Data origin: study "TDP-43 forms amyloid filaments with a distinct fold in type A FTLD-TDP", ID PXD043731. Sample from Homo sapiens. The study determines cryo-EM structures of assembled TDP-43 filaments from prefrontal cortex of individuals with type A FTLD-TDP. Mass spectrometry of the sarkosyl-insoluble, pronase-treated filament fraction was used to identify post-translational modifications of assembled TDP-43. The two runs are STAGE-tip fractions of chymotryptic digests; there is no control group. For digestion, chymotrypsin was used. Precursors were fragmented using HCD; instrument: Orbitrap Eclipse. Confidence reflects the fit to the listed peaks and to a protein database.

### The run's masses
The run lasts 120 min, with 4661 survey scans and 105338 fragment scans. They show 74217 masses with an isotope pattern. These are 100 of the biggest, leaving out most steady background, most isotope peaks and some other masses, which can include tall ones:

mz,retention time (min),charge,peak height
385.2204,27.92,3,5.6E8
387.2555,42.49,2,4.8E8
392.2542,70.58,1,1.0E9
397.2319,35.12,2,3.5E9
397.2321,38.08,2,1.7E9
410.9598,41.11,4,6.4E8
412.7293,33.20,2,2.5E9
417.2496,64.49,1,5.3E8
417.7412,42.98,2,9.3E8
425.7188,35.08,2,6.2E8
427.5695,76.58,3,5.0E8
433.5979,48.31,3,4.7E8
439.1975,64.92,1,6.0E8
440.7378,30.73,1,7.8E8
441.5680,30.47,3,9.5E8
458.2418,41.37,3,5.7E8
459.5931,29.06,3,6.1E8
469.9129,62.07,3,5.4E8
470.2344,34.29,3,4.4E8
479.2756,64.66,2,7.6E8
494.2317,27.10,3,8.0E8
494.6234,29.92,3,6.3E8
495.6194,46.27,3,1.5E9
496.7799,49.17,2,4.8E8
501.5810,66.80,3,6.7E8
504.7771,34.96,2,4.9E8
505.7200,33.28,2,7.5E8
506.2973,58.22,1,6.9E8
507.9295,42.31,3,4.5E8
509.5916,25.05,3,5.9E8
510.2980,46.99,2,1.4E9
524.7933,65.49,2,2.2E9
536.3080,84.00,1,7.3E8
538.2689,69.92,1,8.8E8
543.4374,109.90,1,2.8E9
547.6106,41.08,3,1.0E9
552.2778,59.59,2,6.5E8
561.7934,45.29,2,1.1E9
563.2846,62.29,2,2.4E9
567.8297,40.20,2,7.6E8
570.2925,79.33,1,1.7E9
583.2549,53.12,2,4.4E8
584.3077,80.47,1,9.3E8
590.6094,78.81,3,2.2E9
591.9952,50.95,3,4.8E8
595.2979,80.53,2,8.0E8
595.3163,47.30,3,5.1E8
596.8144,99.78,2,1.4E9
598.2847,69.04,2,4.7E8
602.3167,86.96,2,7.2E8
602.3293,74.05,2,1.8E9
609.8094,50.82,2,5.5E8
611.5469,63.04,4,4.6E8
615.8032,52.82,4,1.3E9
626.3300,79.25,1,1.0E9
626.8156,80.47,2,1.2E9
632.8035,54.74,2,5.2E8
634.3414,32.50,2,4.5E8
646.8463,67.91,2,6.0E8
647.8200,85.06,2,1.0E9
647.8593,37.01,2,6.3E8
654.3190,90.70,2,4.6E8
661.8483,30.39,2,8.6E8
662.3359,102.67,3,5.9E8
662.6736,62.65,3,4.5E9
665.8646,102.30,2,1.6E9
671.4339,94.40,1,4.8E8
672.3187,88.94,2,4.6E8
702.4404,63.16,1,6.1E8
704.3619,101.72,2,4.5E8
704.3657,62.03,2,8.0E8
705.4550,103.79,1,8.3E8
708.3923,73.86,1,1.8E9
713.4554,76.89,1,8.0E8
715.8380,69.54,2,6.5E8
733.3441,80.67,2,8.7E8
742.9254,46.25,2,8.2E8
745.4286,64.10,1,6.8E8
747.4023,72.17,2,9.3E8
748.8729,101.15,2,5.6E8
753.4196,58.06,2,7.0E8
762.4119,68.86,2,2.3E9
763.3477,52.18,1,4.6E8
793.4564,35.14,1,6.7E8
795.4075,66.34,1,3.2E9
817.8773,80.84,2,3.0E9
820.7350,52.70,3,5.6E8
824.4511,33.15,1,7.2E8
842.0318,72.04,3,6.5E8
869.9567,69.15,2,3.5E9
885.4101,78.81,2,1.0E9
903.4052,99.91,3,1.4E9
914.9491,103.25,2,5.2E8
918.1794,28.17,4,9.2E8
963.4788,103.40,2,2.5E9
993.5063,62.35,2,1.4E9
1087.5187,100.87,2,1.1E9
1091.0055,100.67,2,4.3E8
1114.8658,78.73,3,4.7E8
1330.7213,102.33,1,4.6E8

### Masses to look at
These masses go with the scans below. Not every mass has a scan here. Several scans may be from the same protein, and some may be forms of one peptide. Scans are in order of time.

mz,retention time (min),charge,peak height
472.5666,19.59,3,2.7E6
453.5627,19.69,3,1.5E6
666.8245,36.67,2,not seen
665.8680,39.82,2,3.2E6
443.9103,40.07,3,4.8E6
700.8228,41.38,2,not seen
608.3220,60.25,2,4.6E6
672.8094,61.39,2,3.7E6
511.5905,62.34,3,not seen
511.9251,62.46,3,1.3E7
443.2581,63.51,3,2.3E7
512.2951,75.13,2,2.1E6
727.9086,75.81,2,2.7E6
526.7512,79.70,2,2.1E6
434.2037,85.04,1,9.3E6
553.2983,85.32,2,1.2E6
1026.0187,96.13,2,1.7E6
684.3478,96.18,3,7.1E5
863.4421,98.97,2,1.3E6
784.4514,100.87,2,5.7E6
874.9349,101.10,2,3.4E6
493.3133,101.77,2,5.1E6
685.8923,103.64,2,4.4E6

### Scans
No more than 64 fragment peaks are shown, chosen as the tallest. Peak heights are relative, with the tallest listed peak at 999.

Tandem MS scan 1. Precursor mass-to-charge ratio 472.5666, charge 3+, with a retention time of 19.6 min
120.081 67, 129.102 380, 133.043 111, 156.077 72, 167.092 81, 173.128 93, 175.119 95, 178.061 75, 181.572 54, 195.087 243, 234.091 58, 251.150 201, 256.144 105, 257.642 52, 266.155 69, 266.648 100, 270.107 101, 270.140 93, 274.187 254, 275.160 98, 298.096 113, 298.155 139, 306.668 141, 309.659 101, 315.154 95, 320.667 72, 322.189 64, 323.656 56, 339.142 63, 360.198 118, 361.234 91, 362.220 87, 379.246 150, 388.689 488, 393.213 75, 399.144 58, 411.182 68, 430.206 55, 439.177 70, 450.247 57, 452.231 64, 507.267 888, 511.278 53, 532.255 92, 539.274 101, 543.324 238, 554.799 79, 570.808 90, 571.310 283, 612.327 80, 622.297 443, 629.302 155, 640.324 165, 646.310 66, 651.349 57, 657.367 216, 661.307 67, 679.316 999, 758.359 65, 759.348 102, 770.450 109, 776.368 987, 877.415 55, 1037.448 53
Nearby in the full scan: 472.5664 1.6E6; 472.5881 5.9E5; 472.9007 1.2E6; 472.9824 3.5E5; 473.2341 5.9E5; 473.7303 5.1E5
Annotation: 322.19 = y2 +RF; 450.25 = y3 +Q; 507.27 = y4 +G; 622.30 = y5 +D; 679.32 = y6 +G; 776.37 = y7 +P; 388.69 = y7(2+); 877.42 = y8 +T; 1037.45 = y9 +C[Carbamidomethyl]; 379.25 = b3 +KLH; 539.27 = b4 +C[Carbamidomethyl]; 270.14 = b4(2+); 640.32 = b5 +T; 320.67 = b5(2+); 661.31 = y6-18; 758.36 = y7-18; 759.35 = y7-17; 430.21 = y8-18(2+); 361.23 = b3-18; 362.22 = b3-17; 511.28 = a4; 612.33 = a5; 251.15 = int LH; 270.11 = int PGD; 298.10 = int HC[Carbamidomethyl]; 399.14 = int HC[Carbamidomethyl]T; 411.18 = int LHC[Carbamidomethyl]; 120.08 = imm. F; 133.04 = imm. C(cam)
Call: KLHC[Carbamidomethyl]TPGDGQRF - 99%
Source protein: 2',5'-phosphodiesterase 12 (PDE12, Q6L8Q7)

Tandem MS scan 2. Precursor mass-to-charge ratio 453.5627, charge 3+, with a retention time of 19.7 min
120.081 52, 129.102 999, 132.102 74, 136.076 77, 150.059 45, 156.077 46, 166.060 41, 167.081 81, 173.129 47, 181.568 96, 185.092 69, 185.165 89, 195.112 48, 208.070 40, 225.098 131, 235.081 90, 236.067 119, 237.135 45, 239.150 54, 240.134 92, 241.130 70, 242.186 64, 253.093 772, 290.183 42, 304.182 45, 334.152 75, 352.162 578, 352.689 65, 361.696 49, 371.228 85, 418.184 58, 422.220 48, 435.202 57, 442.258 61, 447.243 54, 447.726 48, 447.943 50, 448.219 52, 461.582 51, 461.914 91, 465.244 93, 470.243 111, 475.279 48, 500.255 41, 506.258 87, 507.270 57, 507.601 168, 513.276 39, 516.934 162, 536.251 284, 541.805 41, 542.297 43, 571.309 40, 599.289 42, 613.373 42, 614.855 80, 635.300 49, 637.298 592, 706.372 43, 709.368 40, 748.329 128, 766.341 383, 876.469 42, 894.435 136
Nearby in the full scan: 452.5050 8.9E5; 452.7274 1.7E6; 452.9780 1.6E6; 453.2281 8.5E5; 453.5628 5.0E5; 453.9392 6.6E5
Annotation: 150.06 = y1 +M; 435.20 = y3 +RE; 536.25 = y4 +T; 637.30 = y5 +T; 766.34 = y6 +E; 894.44 = y7 +K; 447.73 = y7(2+); 253.09 = b2 +DH; 352.16 = b3 +V; 465.24 = b4 +I; 361.70 = b6(2+) +KE; 748.33 = y6-18; 235.08 = b2-18; 334.15 = b3-18; 352.69 = b6-18(2+); 225.10 = a2; 237.14 = int HV; 242.19 = int IK; 371.23 = int IKE
Call: DHVIKETTREM - 99%
Source protein: Mitochondrial carrier homolog 2 (MTCH2, Q9Y6C9)

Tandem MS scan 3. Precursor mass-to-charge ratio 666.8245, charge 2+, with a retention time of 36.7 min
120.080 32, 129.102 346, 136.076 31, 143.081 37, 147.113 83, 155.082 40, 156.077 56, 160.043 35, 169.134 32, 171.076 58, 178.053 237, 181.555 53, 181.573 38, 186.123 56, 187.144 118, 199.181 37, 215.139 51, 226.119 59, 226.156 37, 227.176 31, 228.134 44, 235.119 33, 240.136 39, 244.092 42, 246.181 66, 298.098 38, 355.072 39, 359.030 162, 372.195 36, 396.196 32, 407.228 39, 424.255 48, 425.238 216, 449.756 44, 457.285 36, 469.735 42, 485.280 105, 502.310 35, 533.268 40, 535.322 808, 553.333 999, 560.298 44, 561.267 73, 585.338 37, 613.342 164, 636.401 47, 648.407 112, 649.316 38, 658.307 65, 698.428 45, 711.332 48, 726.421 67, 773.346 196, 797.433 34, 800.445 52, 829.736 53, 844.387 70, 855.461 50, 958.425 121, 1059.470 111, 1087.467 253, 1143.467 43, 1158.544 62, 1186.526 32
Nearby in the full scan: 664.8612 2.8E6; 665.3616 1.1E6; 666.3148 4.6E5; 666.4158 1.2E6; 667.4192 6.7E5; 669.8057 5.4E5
Annotation: 147.11 = y1 +K; 246.18 = y2 +V; 560.30 = y5 +ANE; 561.27 = b4; 658.31 = b5 +P; 773.35 = b6 +D; 844.39 = b7 +A; 958.43 = b8 +N; 1087.47 = b9 +E; 1186.53 = b10 +V; 129.10 = y1-18; 1158.54 = y10-18; 533.27 = a4; 1059.47 = a9
Call: RLC[Carbamidomethyl]MPDANEVK - 99%
Source protein: Inositol polyphosphate 5-phosphatase OCRL (OCRL, Q01968)

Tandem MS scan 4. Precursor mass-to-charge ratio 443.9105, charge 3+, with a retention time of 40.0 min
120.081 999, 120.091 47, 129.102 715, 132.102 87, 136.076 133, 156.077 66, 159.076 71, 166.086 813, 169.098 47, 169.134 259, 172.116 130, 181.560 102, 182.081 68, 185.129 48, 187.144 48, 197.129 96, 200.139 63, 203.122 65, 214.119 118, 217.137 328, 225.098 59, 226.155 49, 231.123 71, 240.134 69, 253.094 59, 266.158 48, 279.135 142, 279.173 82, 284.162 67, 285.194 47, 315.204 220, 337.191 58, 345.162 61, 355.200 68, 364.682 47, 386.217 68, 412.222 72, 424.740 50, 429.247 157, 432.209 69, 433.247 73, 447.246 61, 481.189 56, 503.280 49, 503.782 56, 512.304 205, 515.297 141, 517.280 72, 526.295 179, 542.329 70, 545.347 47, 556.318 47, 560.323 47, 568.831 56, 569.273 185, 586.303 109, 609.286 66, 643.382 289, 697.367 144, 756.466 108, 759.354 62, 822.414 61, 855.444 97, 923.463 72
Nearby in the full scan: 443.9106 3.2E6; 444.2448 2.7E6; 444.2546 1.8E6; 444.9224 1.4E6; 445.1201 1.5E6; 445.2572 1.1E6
Annotation: 166.09 = y1 +F; 279.17 = y2 +L; 432.21 = b4; 569.27 = b5 +H; 697.37 = b6 +K; 447.25 = b8(2+) +PV; 517.28 = b10-18(2+); 284.16 = int PVS; 355.20 = int PVSA; 120.08 = imm. F
Call: KTSDHKPVSALF - 99%
Source protein: Inositol polyphosphate 5-phosphatase OCRL (OCRL, Q01968)

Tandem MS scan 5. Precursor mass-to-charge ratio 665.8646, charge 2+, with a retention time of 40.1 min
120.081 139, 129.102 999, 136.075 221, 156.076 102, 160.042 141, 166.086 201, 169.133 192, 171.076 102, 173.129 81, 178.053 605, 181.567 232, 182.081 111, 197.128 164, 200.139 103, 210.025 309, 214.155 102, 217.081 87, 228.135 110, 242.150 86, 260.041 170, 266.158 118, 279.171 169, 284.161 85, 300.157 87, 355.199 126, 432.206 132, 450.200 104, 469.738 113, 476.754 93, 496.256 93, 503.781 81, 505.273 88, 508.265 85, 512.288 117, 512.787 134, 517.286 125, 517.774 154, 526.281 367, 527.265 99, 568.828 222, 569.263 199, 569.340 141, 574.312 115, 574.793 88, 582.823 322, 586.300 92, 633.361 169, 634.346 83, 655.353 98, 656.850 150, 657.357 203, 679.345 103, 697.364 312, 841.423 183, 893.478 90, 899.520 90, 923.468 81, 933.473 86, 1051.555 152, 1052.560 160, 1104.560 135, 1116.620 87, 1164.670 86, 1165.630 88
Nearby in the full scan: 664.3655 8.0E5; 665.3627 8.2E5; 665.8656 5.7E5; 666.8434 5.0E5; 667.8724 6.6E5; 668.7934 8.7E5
Annotation: 166.09 = y1 +F; 279.17 = y2 +L; 633.36 = y6; 432.21 = b4; 569.26 = b5 +H; 697.36 = b6 +K; 893.48 = b8 +PV; 1051.56 = b10 +SA; 526.28 = b10(2+); 582.82 = b11(2+) +L; 300.16 = b3-17; 679.35 = b6-18; 517.77 = b10-17(2+); 574.31 = b11-17(2+); 656.85 = precursor-17(2+); 284.16 = int PVS; 355.20 = int PVSA; 120.08 = imm. F; 657.36 = precursor-17(2+)+i; 1052.56 = b10+i
Call: KTSDHKPVSALF with an M+1 precursor - 99%
Source protein: Inositol polyphosphate 5-phosphatase OCRL (OCRL, Q01968)

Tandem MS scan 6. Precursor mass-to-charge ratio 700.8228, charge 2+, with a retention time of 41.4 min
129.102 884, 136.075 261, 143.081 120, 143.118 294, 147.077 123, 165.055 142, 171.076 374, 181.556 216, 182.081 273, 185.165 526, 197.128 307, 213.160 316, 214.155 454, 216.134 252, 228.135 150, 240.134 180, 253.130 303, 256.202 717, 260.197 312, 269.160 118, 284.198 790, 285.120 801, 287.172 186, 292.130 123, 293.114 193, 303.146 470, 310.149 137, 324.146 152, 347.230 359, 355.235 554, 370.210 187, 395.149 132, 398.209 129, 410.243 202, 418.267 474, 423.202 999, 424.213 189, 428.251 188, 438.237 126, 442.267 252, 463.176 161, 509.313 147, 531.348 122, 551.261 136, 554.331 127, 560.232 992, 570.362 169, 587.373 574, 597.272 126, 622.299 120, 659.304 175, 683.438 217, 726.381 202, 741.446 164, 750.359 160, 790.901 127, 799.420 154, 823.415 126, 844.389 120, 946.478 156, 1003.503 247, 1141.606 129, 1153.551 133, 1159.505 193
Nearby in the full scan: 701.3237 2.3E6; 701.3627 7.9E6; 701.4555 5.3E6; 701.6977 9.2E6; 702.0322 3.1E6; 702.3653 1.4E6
Annotation: 303.15 = y2 +HF; 463.18 = y3 +C[Carbamidomethyl]; 560.23 = y4 +P; 659.30 = y5 +V; 844.39 = y7 +GQ; 1159.51 = y10 +SNN; 597.27 = b6-17; 823.42 = b8-18; 214.16 = a2
Call: QISNNGQVPC[Carbamidomethyl]HF - 99%
Source protein: Inositol polyphosphate 5-phosphatase OCRL (OCRL, Q01968)

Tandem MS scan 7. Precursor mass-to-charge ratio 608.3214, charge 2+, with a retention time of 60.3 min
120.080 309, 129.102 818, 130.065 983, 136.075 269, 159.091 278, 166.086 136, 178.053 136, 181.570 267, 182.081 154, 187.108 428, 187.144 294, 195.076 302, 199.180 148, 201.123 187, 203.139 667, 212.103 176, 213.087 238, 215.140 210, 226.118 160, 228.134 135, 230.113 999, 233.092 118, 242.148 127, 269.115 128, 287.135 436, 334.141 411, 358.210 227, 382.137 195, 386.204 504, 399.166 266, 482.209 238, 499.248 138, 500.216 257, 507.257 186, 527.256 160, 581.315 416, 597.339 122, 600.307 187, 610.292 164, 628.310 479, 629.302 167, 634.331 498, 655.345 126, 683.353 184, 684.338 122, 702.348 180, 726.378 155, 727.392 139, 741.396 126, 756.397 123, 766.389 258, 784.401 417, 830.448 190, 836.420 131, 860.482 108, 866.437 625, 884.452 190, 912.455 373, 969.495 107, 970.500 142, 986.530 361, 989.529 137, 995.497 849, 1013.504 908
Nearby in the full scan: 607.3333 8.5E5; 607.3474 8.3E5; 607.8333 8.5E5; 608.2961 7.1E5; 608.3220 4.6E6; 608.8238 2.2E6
Annotation: 203.14 = y2 +IA; 702.35 = y6; 830.45 = y7 +K; 986.53 = y9 +GV; 230.11 = b2 +TQ; 287.14 = b3 +G; 386.20 = b4 +V; 726.38 = b7 +KPD; 912.46 = b8 +W; 1013.50 = b9 +T; 507.26 = b9(2+); 684.34 = y6-18; 969.50 = y9-17; 212.10 = b2-18; 213.09 = b2-17; 995.50 = b9-18; 358.21 = a4; 399.17 = int PDW; 500.22 = int PDWT; 159.09 = imm. W
Call: TQGVKPDWTIA - 99%
Source protein: m-AAA protease-interacting protein 1, mitochondrial (MAIP1, Q8WWC4)

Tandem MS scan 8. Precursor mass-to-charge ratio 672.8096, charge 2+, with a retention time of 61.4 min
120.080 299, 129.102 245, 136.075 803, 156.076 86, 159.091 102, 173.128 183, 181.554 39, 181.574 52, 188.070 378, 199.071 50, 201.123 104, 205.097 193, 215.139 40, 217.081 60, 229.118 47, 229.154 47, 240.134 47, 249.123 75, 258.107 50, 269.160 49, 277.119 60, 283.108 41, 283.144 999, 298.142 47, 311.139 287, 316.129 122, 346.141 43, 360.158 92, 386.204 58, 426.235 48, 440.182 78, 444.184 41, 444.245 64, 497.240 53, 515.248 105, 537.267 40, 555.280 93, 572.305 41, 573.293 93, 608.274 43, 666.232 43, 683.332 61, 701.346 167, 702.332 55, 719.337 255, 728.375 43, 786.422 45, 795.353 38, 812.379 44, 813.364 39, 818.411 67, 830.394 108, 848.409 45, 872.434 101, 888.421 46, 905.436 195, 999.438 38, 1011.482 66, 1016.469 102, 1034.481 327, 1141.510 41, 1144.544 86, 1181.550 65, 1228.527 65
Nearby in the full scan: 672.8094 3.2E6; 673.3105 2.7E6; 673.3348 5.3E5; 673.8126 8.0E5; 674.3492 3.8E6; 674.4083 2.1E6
Annotation: 205.10 = y1 +W; 719.34 = y5; 818.41 = y6 +V; 905.44 = y7 +S; 1034.48 = y8 +E; 1181.55 = y9 +F; 311.14 = b2 +YF; 440.18 = b3 +E; 1011.48 = b8; 316.13 = y2-18; 444.18 = y3-18; 888.42 = y7-17; 1016.47 = y8-18; 608.27 = b5-18; 497.24 = b8-18(2+); 283.14 = a2; 199.07 = int ES-18; 217.08 = int ES; 249.12 = int FE-28; 258.11 = int EQ; 277.12 = int FE; 386.20 = int KEQ; 444.25 = int ESVK; 515.25 = int KEQE; 120.08 = imm. F; 136.08 = imm. Y; 159.09 = imm. W
Call: YFESVKEQEW - 99%
Source protein: Inositol polyphosphate 5-phosphatase OCRL (OCRL, Q01968)

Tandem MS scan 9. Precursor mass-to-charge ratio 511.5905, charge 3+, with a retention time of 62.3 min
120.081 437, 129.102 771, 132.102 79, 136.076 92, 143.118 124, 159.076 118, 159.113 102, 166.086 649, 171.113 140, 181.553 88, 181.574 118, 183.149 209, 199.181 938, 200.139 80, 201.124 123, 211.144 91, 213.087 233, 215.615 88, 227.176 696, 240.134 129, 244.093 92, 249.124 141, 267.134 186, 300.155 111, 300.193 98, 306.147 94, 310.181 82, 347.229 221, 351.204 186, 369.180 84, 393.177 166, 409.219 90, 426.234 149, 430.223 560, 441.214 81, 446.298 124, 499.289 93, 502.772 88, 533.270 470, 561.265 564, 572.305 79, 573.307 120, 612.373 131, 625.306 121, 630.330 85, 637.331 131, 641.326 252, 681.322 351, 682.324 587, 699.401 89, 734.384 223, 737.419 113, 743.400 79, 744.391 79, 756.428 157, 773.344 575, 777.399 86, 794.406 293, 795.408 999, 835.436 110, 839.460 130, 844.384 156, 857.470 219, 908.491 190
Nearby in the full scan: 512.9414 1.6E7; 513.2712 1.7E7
Compared with scan 3, the neutral mass is about 200.12 Da heavier. The peaks in common include scan 3's b4, b6 and b7. Shifted by that mass: that scan's y1 to 347.23 (y3 here), y2 to 446.30 (y4 here).
Annotation: 132.10 = y1 +L; 347.23 = y3 +KS; 446.30 = y4 +V; 430.22 = b3 +RLC[Carbamidomethyl]; 215.62 = b3(2+); 561.27 = b4 +M; 773.34 = b6 +PD; 844.38 = b7 +A; 201.12 = y2-18; 743.40 = y7-17; 533.27 = a4
Call: RLC[Carbamidomethyl]MPDANEVKSL - 99%
Source protein: Inositol polyphosphate 5-phosphatase OCRL (OCRL, Q01968)

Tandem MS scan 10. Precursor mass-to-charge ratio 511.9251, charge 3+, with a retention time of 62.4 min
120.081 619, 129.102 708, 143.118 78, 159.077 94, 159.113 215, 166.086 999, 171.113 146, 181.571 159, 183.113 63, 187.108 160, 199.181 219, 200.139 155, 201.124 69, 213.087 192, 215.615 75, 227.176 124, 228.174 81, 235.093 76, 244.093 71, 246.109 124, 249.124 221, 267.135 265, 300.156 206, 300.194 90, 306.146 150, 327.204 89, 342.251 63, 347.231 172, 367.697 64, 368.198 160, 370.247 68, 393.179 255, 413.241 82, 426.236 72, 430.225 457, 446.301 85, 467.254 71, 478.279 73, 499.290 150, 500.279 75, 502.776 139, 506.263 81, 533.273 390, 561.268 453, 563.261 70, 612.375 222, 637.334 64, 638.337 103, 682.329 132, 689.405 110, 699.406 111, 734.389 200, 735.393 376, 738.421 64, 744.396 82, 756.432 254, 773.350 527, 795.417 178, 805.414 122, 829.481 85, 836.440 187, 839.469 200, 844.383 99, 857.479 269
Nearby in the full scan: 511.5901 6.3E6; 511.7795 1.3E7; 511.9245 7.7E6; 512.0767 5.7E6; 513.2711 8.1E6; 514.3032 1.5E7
Annotation: 347.23 = y3 +KSL; 446.30 = y4 +V; 430.23 = b3 +RLC[Carbamidomethyl]; 215.62 = b3(2+); 561.27 = b4 +M; 773.35 = b6 +PD; 844.38 = b7 +A; 201.12 = y2-18; 533.27 = a4
Call: RLC[Carbamidomethyl]MPDANEVKSL with an M+1 precursor - 99%
Source protein: Inositol polyphosphate 5-phosphatase OCRL (OCRL, Q01968)

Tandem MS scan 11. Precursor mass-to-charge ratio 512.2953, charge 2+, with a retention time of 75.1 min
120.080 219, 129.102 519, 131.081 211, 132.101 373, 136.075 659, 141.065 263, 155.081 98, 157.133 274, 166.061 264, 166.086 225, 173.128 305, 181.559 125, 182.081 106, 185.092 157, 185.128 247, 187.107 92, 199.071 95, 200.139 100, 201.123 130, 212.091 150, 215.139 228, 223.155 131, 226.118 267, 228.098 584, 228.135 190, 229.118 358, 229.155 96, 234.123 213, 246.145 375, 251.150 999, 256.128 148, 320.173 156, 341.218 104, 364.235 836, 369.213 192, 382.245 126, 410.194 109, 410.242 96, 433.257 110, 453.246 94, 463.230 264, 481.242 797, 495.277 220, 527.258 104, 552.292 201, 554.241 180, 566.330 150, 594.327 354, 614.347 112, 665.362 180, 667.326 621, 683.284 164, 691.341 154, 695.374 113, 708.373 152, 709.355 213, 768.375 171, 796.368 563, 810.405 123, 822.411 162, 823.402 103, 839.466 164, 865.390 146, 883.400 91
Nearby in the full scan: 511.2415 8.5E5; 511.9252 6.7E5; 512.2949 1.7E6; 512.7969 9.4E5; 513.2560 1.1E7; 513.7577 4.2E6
Annotation: 132.10 = y1 +L; 246.15 = y2 +N; 614.35 = y6; 839.47 = y9 +PGA; 185.13 = b2 +LA; 410.24 = b5 +PGA; 594.33 = b7 +PS; 665.36 = b8 +A; 228.14 = y2-18; 229.12 = y2-17; 341.22 = y3-18; 157.13 = a2; 382.25 = a5; 566.33 = a7
Call: LAPGAPSAINL - 99%
Source protein: Regulator of G-protein signaling 7 (RGS7, P49802) (or a close relative)

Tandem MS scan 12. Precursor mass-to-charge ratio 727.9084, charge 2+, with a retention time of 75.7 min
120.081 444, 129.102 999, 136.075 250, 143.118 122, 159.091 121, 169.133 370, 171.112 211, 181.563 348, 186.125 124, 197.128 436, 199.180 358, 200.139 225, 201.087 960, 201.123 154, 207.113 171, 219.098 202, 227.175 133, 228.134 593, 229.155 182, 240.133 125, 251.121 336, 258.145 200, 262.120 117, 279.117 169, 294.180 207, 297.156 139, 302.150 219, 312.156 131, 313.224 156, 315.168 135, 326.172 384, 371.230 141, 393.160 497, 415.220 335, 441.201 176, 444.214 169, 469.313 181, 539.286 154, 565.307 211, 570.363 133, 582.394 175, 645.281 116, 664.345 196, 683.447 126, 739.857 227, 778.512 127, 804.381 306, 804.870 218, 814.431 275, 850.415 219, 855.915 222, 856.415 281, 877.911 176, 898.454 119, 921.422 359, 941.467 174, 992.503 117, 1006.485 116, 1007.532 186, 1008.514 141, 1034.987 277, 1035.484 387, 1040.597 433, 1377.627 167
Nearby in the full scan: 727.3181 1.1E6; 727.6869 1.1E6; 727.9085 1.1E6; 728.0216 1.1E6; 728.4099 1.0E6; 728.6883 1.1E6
Annotation: 219.10 = y2 +EA; 415.22 = y4 +PV; 227.18 = b2 +LI; 469.31 = b4 +KN; 582.39 = b5 +L; 683.45 = b6 +T; 1040.60 = b9 +IED; 201.09 = y2-18; 778.51 = b7-18; 199.18 = a2
Call: LIKNLTIEDPVEA - 99%
Source protein: Regulator of G-protein signaling 7 (RGS7, P49802)

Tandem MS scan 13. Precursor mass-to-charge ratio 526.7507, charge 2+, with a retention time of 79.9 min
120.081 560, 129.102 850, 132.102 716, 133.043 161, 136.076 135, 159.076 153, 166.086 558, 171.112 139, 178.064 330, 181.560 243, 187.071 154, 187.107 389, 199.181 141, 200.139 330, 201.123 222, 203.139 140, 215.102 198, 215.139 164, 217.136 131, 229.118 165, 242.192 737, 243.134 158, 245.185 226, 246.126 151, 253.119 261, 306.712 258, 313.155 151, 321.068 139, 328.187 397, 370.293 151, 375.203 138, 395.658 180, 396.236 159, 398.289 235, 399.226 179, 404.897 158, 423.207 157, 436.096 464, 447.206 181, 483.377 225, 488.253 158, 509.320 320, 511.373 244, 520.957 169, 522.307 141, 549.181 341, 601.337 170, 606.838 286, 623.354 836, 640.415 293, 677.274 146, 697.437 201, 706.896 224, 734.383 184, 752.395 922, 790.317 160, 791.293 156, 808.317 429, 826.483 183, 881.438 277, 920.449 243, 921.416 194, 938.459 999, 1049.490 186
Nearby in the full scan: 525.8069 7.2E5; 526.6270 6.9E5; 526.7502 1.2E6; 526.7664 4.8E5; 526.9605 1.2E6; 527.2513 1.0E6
Annotation: 132.10 = y1 +I; 245.19 = y2 +L; 321.07 = b2 +C[Carbamidomethyl]C[Carbamidomethyl]; 436.10 = b3 +D; 549.18 = b4 +L; 677.27 = b5 +K; 808.32 = b6 +M; 791.29 = b6-17; 395.66 = b6-18(2+); 133.04 = a1
Call: C[Carbamidomethyl]C[Carbamidomethyl]DLKMLI - 99%
Source protein: Mitochondrial carrier homolog 2 (MTCH2, Q9Y6C9)
Probably mixed in: RKLLEGEETRLSF, 3+, precursor 526.63. Ions: 166.09 = y1; 253.12 = y2; 398.29 = b3; 511.37 = b4; 522.31 = y4; 623.35 = y5; 640.42 = b5; 697.44 = b6; 752.40 = y6; 826.48 = b7; 881.44 = y7; 938.46 = y8

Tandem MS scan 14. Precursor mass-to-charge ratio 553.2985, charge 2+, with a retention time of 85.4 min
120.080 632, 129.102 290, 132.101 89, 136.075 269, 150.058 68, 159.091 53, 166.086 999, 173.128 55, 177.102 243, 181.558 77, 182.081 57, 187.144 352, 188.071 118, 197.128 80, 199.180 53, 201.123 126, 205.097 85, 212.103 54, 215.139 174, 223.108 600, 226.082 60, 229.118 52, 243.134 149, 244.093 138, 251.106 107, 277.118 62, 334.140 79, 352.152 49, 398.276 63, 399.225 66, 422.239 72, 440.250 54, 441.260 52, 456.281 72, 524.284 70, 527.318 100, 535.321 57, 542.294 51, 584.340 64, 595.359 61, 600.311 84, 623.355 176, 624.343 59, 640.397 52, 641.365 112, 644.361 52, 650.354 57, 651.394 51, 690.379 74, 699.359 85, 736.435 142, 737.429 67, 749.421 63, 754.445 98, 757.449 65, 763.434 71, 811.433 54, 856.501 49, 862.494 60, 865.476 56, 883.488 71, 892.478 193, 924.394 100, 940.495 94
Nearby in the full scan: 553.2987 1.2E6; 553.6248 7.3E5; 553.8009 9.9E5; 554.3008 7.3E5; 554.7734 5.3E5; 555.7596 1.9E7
Annotation: 166.09 = y1 +F; 223.11 = y2 +G; 352.15 = y3 +E; 749.42 = y7; 862.49 = y8 +L; 244.09 = b2 +EN; 542.29 = b5 +LKG; 641.37 = b6 +V; 754.45 = b7 +L; 883.49 = b8 +E; 940.50 = b9 +G; 205.10 = y2-18; 334.14 = y3-18; 226.08 = b2-18; 524.28 = b5-18; 623.36 = b6-18; 624.34 = b6-17; 736.44 = b7-18; 737.43 = b7-17; 865.48 = b8-18; 215.14 = int LE-28; 243.13 = int LE; 398.28 = int LKGV; 399.23 = int GVLE; 120.08 = imm. F
Call: ENLKGVLEGF - 99%
Source protein: Transforming acidic coiled-coil-containing protein 1 (TACC1, O75410)

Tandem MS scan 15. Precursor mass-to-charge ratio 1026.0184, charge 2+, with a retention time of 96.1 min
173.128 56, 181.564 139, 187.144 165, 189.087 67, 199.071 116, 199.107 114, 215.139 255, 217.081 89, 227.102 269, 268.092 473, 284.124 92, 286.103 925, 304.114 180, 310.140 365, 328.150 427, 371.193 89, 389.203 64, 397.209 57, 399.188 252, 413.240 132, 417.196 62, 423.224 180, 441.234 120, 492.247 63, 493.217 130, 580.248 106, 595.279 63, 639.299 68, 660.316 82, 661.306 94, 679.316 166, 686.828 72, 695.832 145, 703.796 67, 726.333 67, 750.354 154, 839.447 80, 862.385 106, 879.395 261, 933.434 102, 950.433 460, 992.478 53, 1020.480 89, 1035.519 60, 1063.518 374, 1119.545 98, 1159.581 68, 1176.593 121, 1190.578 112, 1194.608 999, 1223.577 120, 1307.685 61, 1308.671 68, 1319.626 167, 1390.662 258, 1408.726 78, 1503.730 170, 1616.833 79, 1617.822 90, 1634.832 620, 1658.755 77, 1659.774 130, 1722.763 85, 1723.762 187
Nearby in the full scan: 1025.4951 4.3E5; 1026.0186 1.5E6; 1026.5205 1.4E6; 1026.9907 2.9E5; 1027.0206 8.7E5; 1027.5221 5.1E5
Annotation: 839.45 = y8; 1194.61 = y12; 1307.69 = y13 +I; 1408.73 = y14 +T; 1634.83 = y16 +PE; 217.08 = b2 +DT; 304.11 = b3 +S; 417.20 = b4 +I; 1176.59 = y12-18; 1616.83 = y16-18; 1617.82 = y16-17; 199.07 = b2-18; 286.10 = b3-18; 399.19 = b4-18; 726.33 = b7-18; 189.09 = a2; 389.20 = a4; 310.14 = int PET-18; 328.15 = int PET; 371.19 = int VAEA; 441.23 = int IPET; 493.22 = int PGSNH; 580.25 = int PGSNHS
Call: DTSIPETIPGSNHSVAEALL - 90%
Source protein: Inositol polyphosphate 5-phosphatase OCRL (OCRL, Q01968)

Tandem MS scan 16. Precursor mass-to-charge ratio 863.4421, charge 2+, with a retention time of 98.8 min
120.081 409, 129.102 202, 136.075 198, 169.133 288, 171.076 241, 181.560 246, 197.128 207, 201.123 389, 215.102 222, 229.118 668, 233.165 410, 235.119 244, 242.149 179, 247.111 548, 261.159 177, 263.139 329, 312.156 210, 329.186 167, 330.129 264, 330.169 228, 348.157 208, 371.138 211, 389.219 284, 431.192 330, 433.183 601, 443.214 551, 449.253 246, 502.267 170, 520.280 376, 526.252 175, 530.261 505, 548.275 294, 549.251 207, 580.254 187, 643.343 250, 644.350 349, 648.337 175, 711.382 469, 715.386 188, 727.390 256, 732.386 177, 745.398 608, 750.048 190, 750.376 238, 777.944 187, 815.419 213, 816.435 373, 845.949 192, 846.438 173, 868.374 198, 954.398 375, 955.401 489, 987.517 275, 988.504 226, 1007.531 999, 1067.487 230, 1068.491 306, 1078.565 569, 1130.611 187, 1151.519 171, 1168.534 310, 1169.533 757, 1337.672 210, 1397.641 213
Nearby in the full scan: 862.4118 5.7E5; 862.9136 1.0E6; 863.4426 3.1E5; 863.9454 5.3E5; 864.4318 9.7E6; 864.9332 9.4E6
Annotation: 263.14 = y2 +PF; 711.38 = y6; 1007.53 = y10; 1078.57 = y11 +A; 1337.67 = y13 +C[Carbamidomethyl]V; 261.16 = b2 +FL; 389.22 = b3 +Q; 549.25 = b4 +C[Carbamidomethyl]; 732.39 = b14(2+); 233.17 = a2; 449.25 = int PHLT; 120.08 = imm. F
Call: FLQC[Carbamidomethyl]VAPGAAPHLTPF - 90%
Source protein: RNA polymerase II-associated protein 1 (RPAP1, Q9BWH6)
Probably mixed in: LDVDITLSSEAFHNY, 2+, precursor 862.41. Ions: 229.12 = b2; 433.18 = y3; 443.21 = b4; 580.25 = y4; 954.40 = y8; 1067.49 = y9; 1168.53 = y10

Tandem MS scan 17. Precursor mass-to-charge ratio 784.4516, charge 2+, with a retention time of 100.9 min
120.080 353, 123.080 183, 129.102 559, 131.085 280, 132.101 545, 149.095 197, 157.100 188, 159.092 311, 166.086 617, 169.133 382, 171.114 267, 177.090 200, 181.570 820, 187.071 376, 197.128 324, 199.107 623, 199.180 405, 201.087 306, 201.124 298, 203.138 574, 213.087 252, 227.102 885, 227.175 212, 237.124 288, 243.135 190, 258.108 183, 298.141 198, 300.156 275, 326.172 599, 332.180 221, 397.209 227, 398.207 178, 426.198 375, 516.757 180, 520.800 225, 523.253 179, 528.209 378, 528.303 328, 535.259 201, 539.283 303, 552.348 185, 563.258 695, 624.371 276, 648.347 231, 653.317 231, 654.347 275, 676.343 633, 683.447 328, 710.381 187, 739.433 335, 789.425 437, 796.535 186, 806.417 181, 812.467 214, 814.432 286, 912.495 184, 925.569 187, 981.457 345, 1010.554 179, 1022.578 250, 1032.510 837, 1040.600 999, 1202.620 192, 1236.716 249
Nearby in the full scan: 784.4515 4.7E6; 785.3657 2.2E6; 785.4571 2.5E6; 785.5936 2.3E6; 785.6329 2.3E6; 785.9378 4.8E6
Against scan 12, this peptide measures about 113.09 Da heavier. The peaks in common include that scan's b2, b6 and b9. Moved by the same mass: that scan's y2 to 332.18 (y3 here), y4 to 528.30 (y5 here).
Annotation: 132.10 = y1 +L; 203.14 = y2 +A; 332.18 = y3 +E; 528.30 = y5 +PV; 227.18 = b2 +LI; 683.45 = b6; 796.54 = b7 +I; 925.57 = b8 +E; 1040.60 = b9 +D; 520.80 = b9(2+); 1236.72 = b11 +PV; 1022.58 = b9-18; 710.38 = b13-17(2+); 199.18 = a2; 300.16 = int VEA; 326.17 = int PVE; 397.21 = int PVEA
Call: LIKNLTIEDPVEAL - 99%
Source protein: Regulator of G-protein signaling 7 (RGS7, P49802)

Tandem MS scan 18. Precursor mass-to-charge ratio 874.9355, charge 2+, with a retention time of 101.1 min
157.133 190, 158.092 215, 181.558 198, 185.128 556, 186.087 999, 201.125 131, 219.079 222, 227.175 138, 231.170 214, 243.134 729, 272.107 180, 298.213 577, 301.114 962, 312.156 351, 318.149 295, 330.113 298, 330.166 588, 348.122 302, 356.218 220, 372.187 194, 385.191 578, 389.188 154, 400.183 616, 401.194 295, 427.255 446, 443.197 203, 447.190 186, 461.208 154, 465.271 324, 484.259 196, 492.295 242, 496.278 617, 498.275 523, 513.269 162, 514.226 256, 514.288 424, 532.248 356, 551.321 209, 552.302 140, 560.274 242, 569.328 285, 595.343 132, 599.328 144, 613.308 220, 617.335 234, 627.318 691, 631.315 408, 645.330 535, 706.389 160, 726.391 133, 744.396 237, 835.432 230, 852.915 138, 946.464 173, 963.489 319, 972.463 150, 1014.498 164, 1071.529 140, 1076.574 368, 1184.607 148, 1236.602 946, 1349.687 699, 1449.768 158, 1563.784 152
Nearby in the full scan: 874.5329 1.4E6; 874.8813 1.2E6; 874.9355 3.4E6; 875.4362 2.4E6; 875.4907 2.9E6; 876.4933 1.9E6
Annotation: 492.30 = y4; 706.39 = y6 +VD; 835.43 = y7 +E; 963.49 = y8 +Q; 1076.57 = y9 +L; 1236.60 = y10 +C[Carbamidomethyl]; 1349.69 = y11 +I; 1563.78 = y13 +DV; 186.09 = b2 +NA; 301.11 = b3 +D; 400.18 = b4 +V; 513.27 = b5 +I; 946.46 = y8-17; 158.09 = a2; 372.19 = a4
Call: NADVIC[Carbamidomethyl]LQEVDRAVF - 99%
Source protein: 2',5'-phosphodiesterase 12 (PDE12, Q6L8Q7)

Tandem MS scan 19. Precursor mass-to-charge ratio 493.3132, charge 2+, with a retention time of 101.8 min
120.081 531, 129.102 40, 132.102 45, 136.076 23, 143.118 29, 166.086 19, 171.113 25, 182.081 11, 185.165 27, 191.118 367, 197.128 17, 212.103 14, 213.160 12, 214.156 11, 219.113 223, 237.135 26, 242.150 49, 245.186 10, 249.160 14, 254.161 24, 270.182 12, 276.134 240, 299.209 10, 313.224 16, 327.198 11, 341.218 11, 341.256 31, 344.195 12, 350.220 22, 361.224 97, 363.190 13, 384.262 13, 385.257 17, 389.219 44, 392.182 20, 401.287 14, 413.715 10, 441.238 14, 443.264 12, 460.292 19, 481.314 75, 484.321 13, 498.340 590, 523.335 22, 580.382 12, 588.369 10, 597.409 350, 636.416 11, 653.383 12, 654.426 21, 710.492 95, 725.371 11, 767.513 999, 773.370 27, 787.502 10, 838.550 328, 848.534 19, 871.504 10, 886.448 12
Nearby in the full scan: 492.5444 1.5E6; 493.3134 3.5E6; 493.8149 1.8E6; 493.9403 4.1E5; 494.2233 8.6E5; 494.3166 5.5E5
Annotation: 132.10 = y1 +L; 245.19 = y2 +L; 401.29 = y3 +R; 498.34 = y4 +P; 597.41 = y5 +V; 299.21 = y5(2+); 710.49 = y6 +L; 767.51 = y7 +G; 384.26 = y7(2+); 838.55 = y8 +A; 219.11 = b2 +FA; 276.13 = b3 +G; 389.22 = b4 +L; 481.31 = y4-17; 580.38 = y5-17; 191.12 = a2; 361.22 = a4; 143.12 = int GL-28; 171.11 = int GL; 185.17 = int LV-28; 197.13 = int VP; 213.16 = int LV; 242.15 = int AGL; 254.16 = int PR; 270.18 = int GLV; 341.22 = int AGLV; 120.08 = imm. F
Call: FAGLVPRLL - 99%
Source protein: Mitochondrial carrier homolog 2 (MTCH2, Q9Y6C9)

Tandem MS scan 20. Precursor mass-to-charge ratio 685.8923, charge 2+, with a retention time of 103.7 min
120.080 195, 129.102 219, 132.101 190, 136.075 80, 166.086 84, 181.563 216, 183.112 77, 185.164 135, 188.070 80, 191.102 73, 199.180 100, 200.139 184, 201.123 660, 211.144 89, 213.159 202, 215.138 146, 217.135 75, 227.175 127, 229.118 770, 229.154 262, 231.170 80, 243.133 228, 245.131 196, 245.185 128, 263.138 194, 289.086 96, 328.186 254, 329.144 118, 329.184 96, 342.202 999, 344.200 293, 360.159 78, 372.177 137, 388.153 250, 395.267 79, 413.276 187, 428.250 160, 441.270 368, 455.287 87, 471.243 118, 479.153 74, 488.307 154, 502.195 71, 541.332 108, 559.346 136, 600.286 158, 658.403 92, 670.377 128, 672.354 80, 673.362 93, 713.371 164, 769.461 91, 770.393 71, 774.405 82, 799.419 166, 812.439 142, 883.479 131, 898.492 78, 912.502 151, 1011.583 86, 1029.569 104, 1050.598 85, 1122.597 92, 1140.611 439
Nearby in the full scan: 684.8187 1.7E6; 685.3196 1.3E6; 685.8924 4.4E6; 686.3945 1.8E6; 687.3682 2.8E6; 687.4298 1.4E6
Annotation: 132.10 = y1 +L; 231.17 = y2 +V; 488.31 = y4 +KE; 559.35 = y5 +A; 1029.57 = y9; 229.12 = b2 +DL; 342.20 = b3 +L; 471.24 = b4 +E; 600.29 = b5 +E; 713.37 = b6 +L; 812.44 = b7 +V; 883.48 = b8 +A; 1011.58 = b9 +K; 1140.61 = b10 +E; 213.16 = y2-18; 541.33 = y5-18; 1122.60 = b10-18; 201.12 = a2; 199.18 = int LL-28; 200.14 = int AK; 215.14 = int LE-28; 227.18 = int LL; 243.13 = int LE; 329.18 = int AKE; 372.18 = int LEE; 428.25 = int VAKE
Call: DLLEELVAKEVL - 99%
Source protein: m-AAA protease-interacting protein 1, mitochondrial (MAIP1, Q8WWC4)

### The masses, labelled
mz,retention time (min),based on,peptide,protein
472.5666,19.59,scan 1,KLHC[Carbamidomethyl]TPGDGQRF,PDE12
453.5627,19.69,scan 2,DHVIKETTREM,MTCH2
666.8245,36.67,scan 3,RLC[Carbamidomethyl]MPDANEVK,OCRL
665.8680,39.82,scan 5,KTSDHKPVSALF with an M+1 precursor,OCRL
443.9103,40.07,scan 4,KTSDHKPVSALF,OCRL
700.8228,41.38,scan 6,QISNNGQVPC[Carbamidomethyl]HF,OCRL
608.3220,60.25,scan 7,TQGVKPDWTIA,MAIP1
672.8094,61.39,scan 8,YFESVKEQEW,OCRL
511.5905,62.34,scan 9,RLC[Carbamidomethyl]MPDANEVKSL,OCRL
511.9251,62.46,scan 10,RLC[Carbamidomethyl]MPDANEVKSL with an M+1 precursor,OCRL
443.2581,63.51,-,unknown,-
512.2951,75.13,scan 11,LAPGAPSAINL,RGS7 (or a close relative)
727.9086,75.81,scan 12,LIKNLTIEDPVEA,RGS7
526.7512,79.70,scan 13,C[Carbamidomethyl]C[Carbamidomethyl]DLKMLI,MTCH2
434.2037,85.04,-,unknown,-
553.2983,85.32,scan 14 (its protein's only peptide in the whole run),ENLKGVLEGF,TACC1 (rests on one peptide)
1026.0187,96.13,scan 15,DTSIPETIPGSNHSVAEALL,OCRL
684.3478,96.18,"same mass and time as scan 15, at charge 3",DTSIPETIPGSNHSVAEALL,OCRL
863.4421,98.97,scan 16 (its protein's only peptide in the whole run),FLQC[Carbamidomethyl]VAPGAAPHLTPF,RPAP1 (rests on one peptide)
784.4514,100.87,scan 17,LIKNLTIEDPVEAL,RGS7
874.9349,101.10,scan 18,NADVIC[Carbamidomethyl]LQEVDRAVF,PDE12
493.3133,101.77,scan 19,FAGLVPRLL,MTCH2
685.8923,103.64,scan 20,DLLEELVAKEVL,MAIP1

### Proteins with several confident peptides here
- Scans 1 and 18: 2 peptides of 2',5'-phosphodiesterase 12 (PDE12, Q6L8Q7). These scans cover residues 247-258 and 343-357 of its 609 residues.
- Scans 2, 13 and 19: 3 peptides of Mitochondrial carrier homolog 2 (MTCH2, Q9Y6C9). These scans cover residues 118-128, 179-187 and 296-303 of its 303 residues.
- Scans 3, 4, 5, 6, 8, 9, 10 and 15: 6 peptides of Inositol polyphosphate 5-phosphatase OCRL (OCRL, Q01968). These scans cover residues 288-297, 426-438, 520-531, 588-599 and 773-792 of its 901 residues.
- Scans 7 and 20: 2 peptides of m-AAA protease-interacting protein 1, mitochondrial (MAIP1, Q8WWC4). These scans cover residues 165-176 and 272-282 of its 291 residues.
- Scans 11, 12 and 17: 3 peptides of Regulator of G-protein signaling 7 (RGS7, P49802). These scans cover residues 66-79 and 389-399 of its 495 residues. 1 of the peptides could also come from a close relative.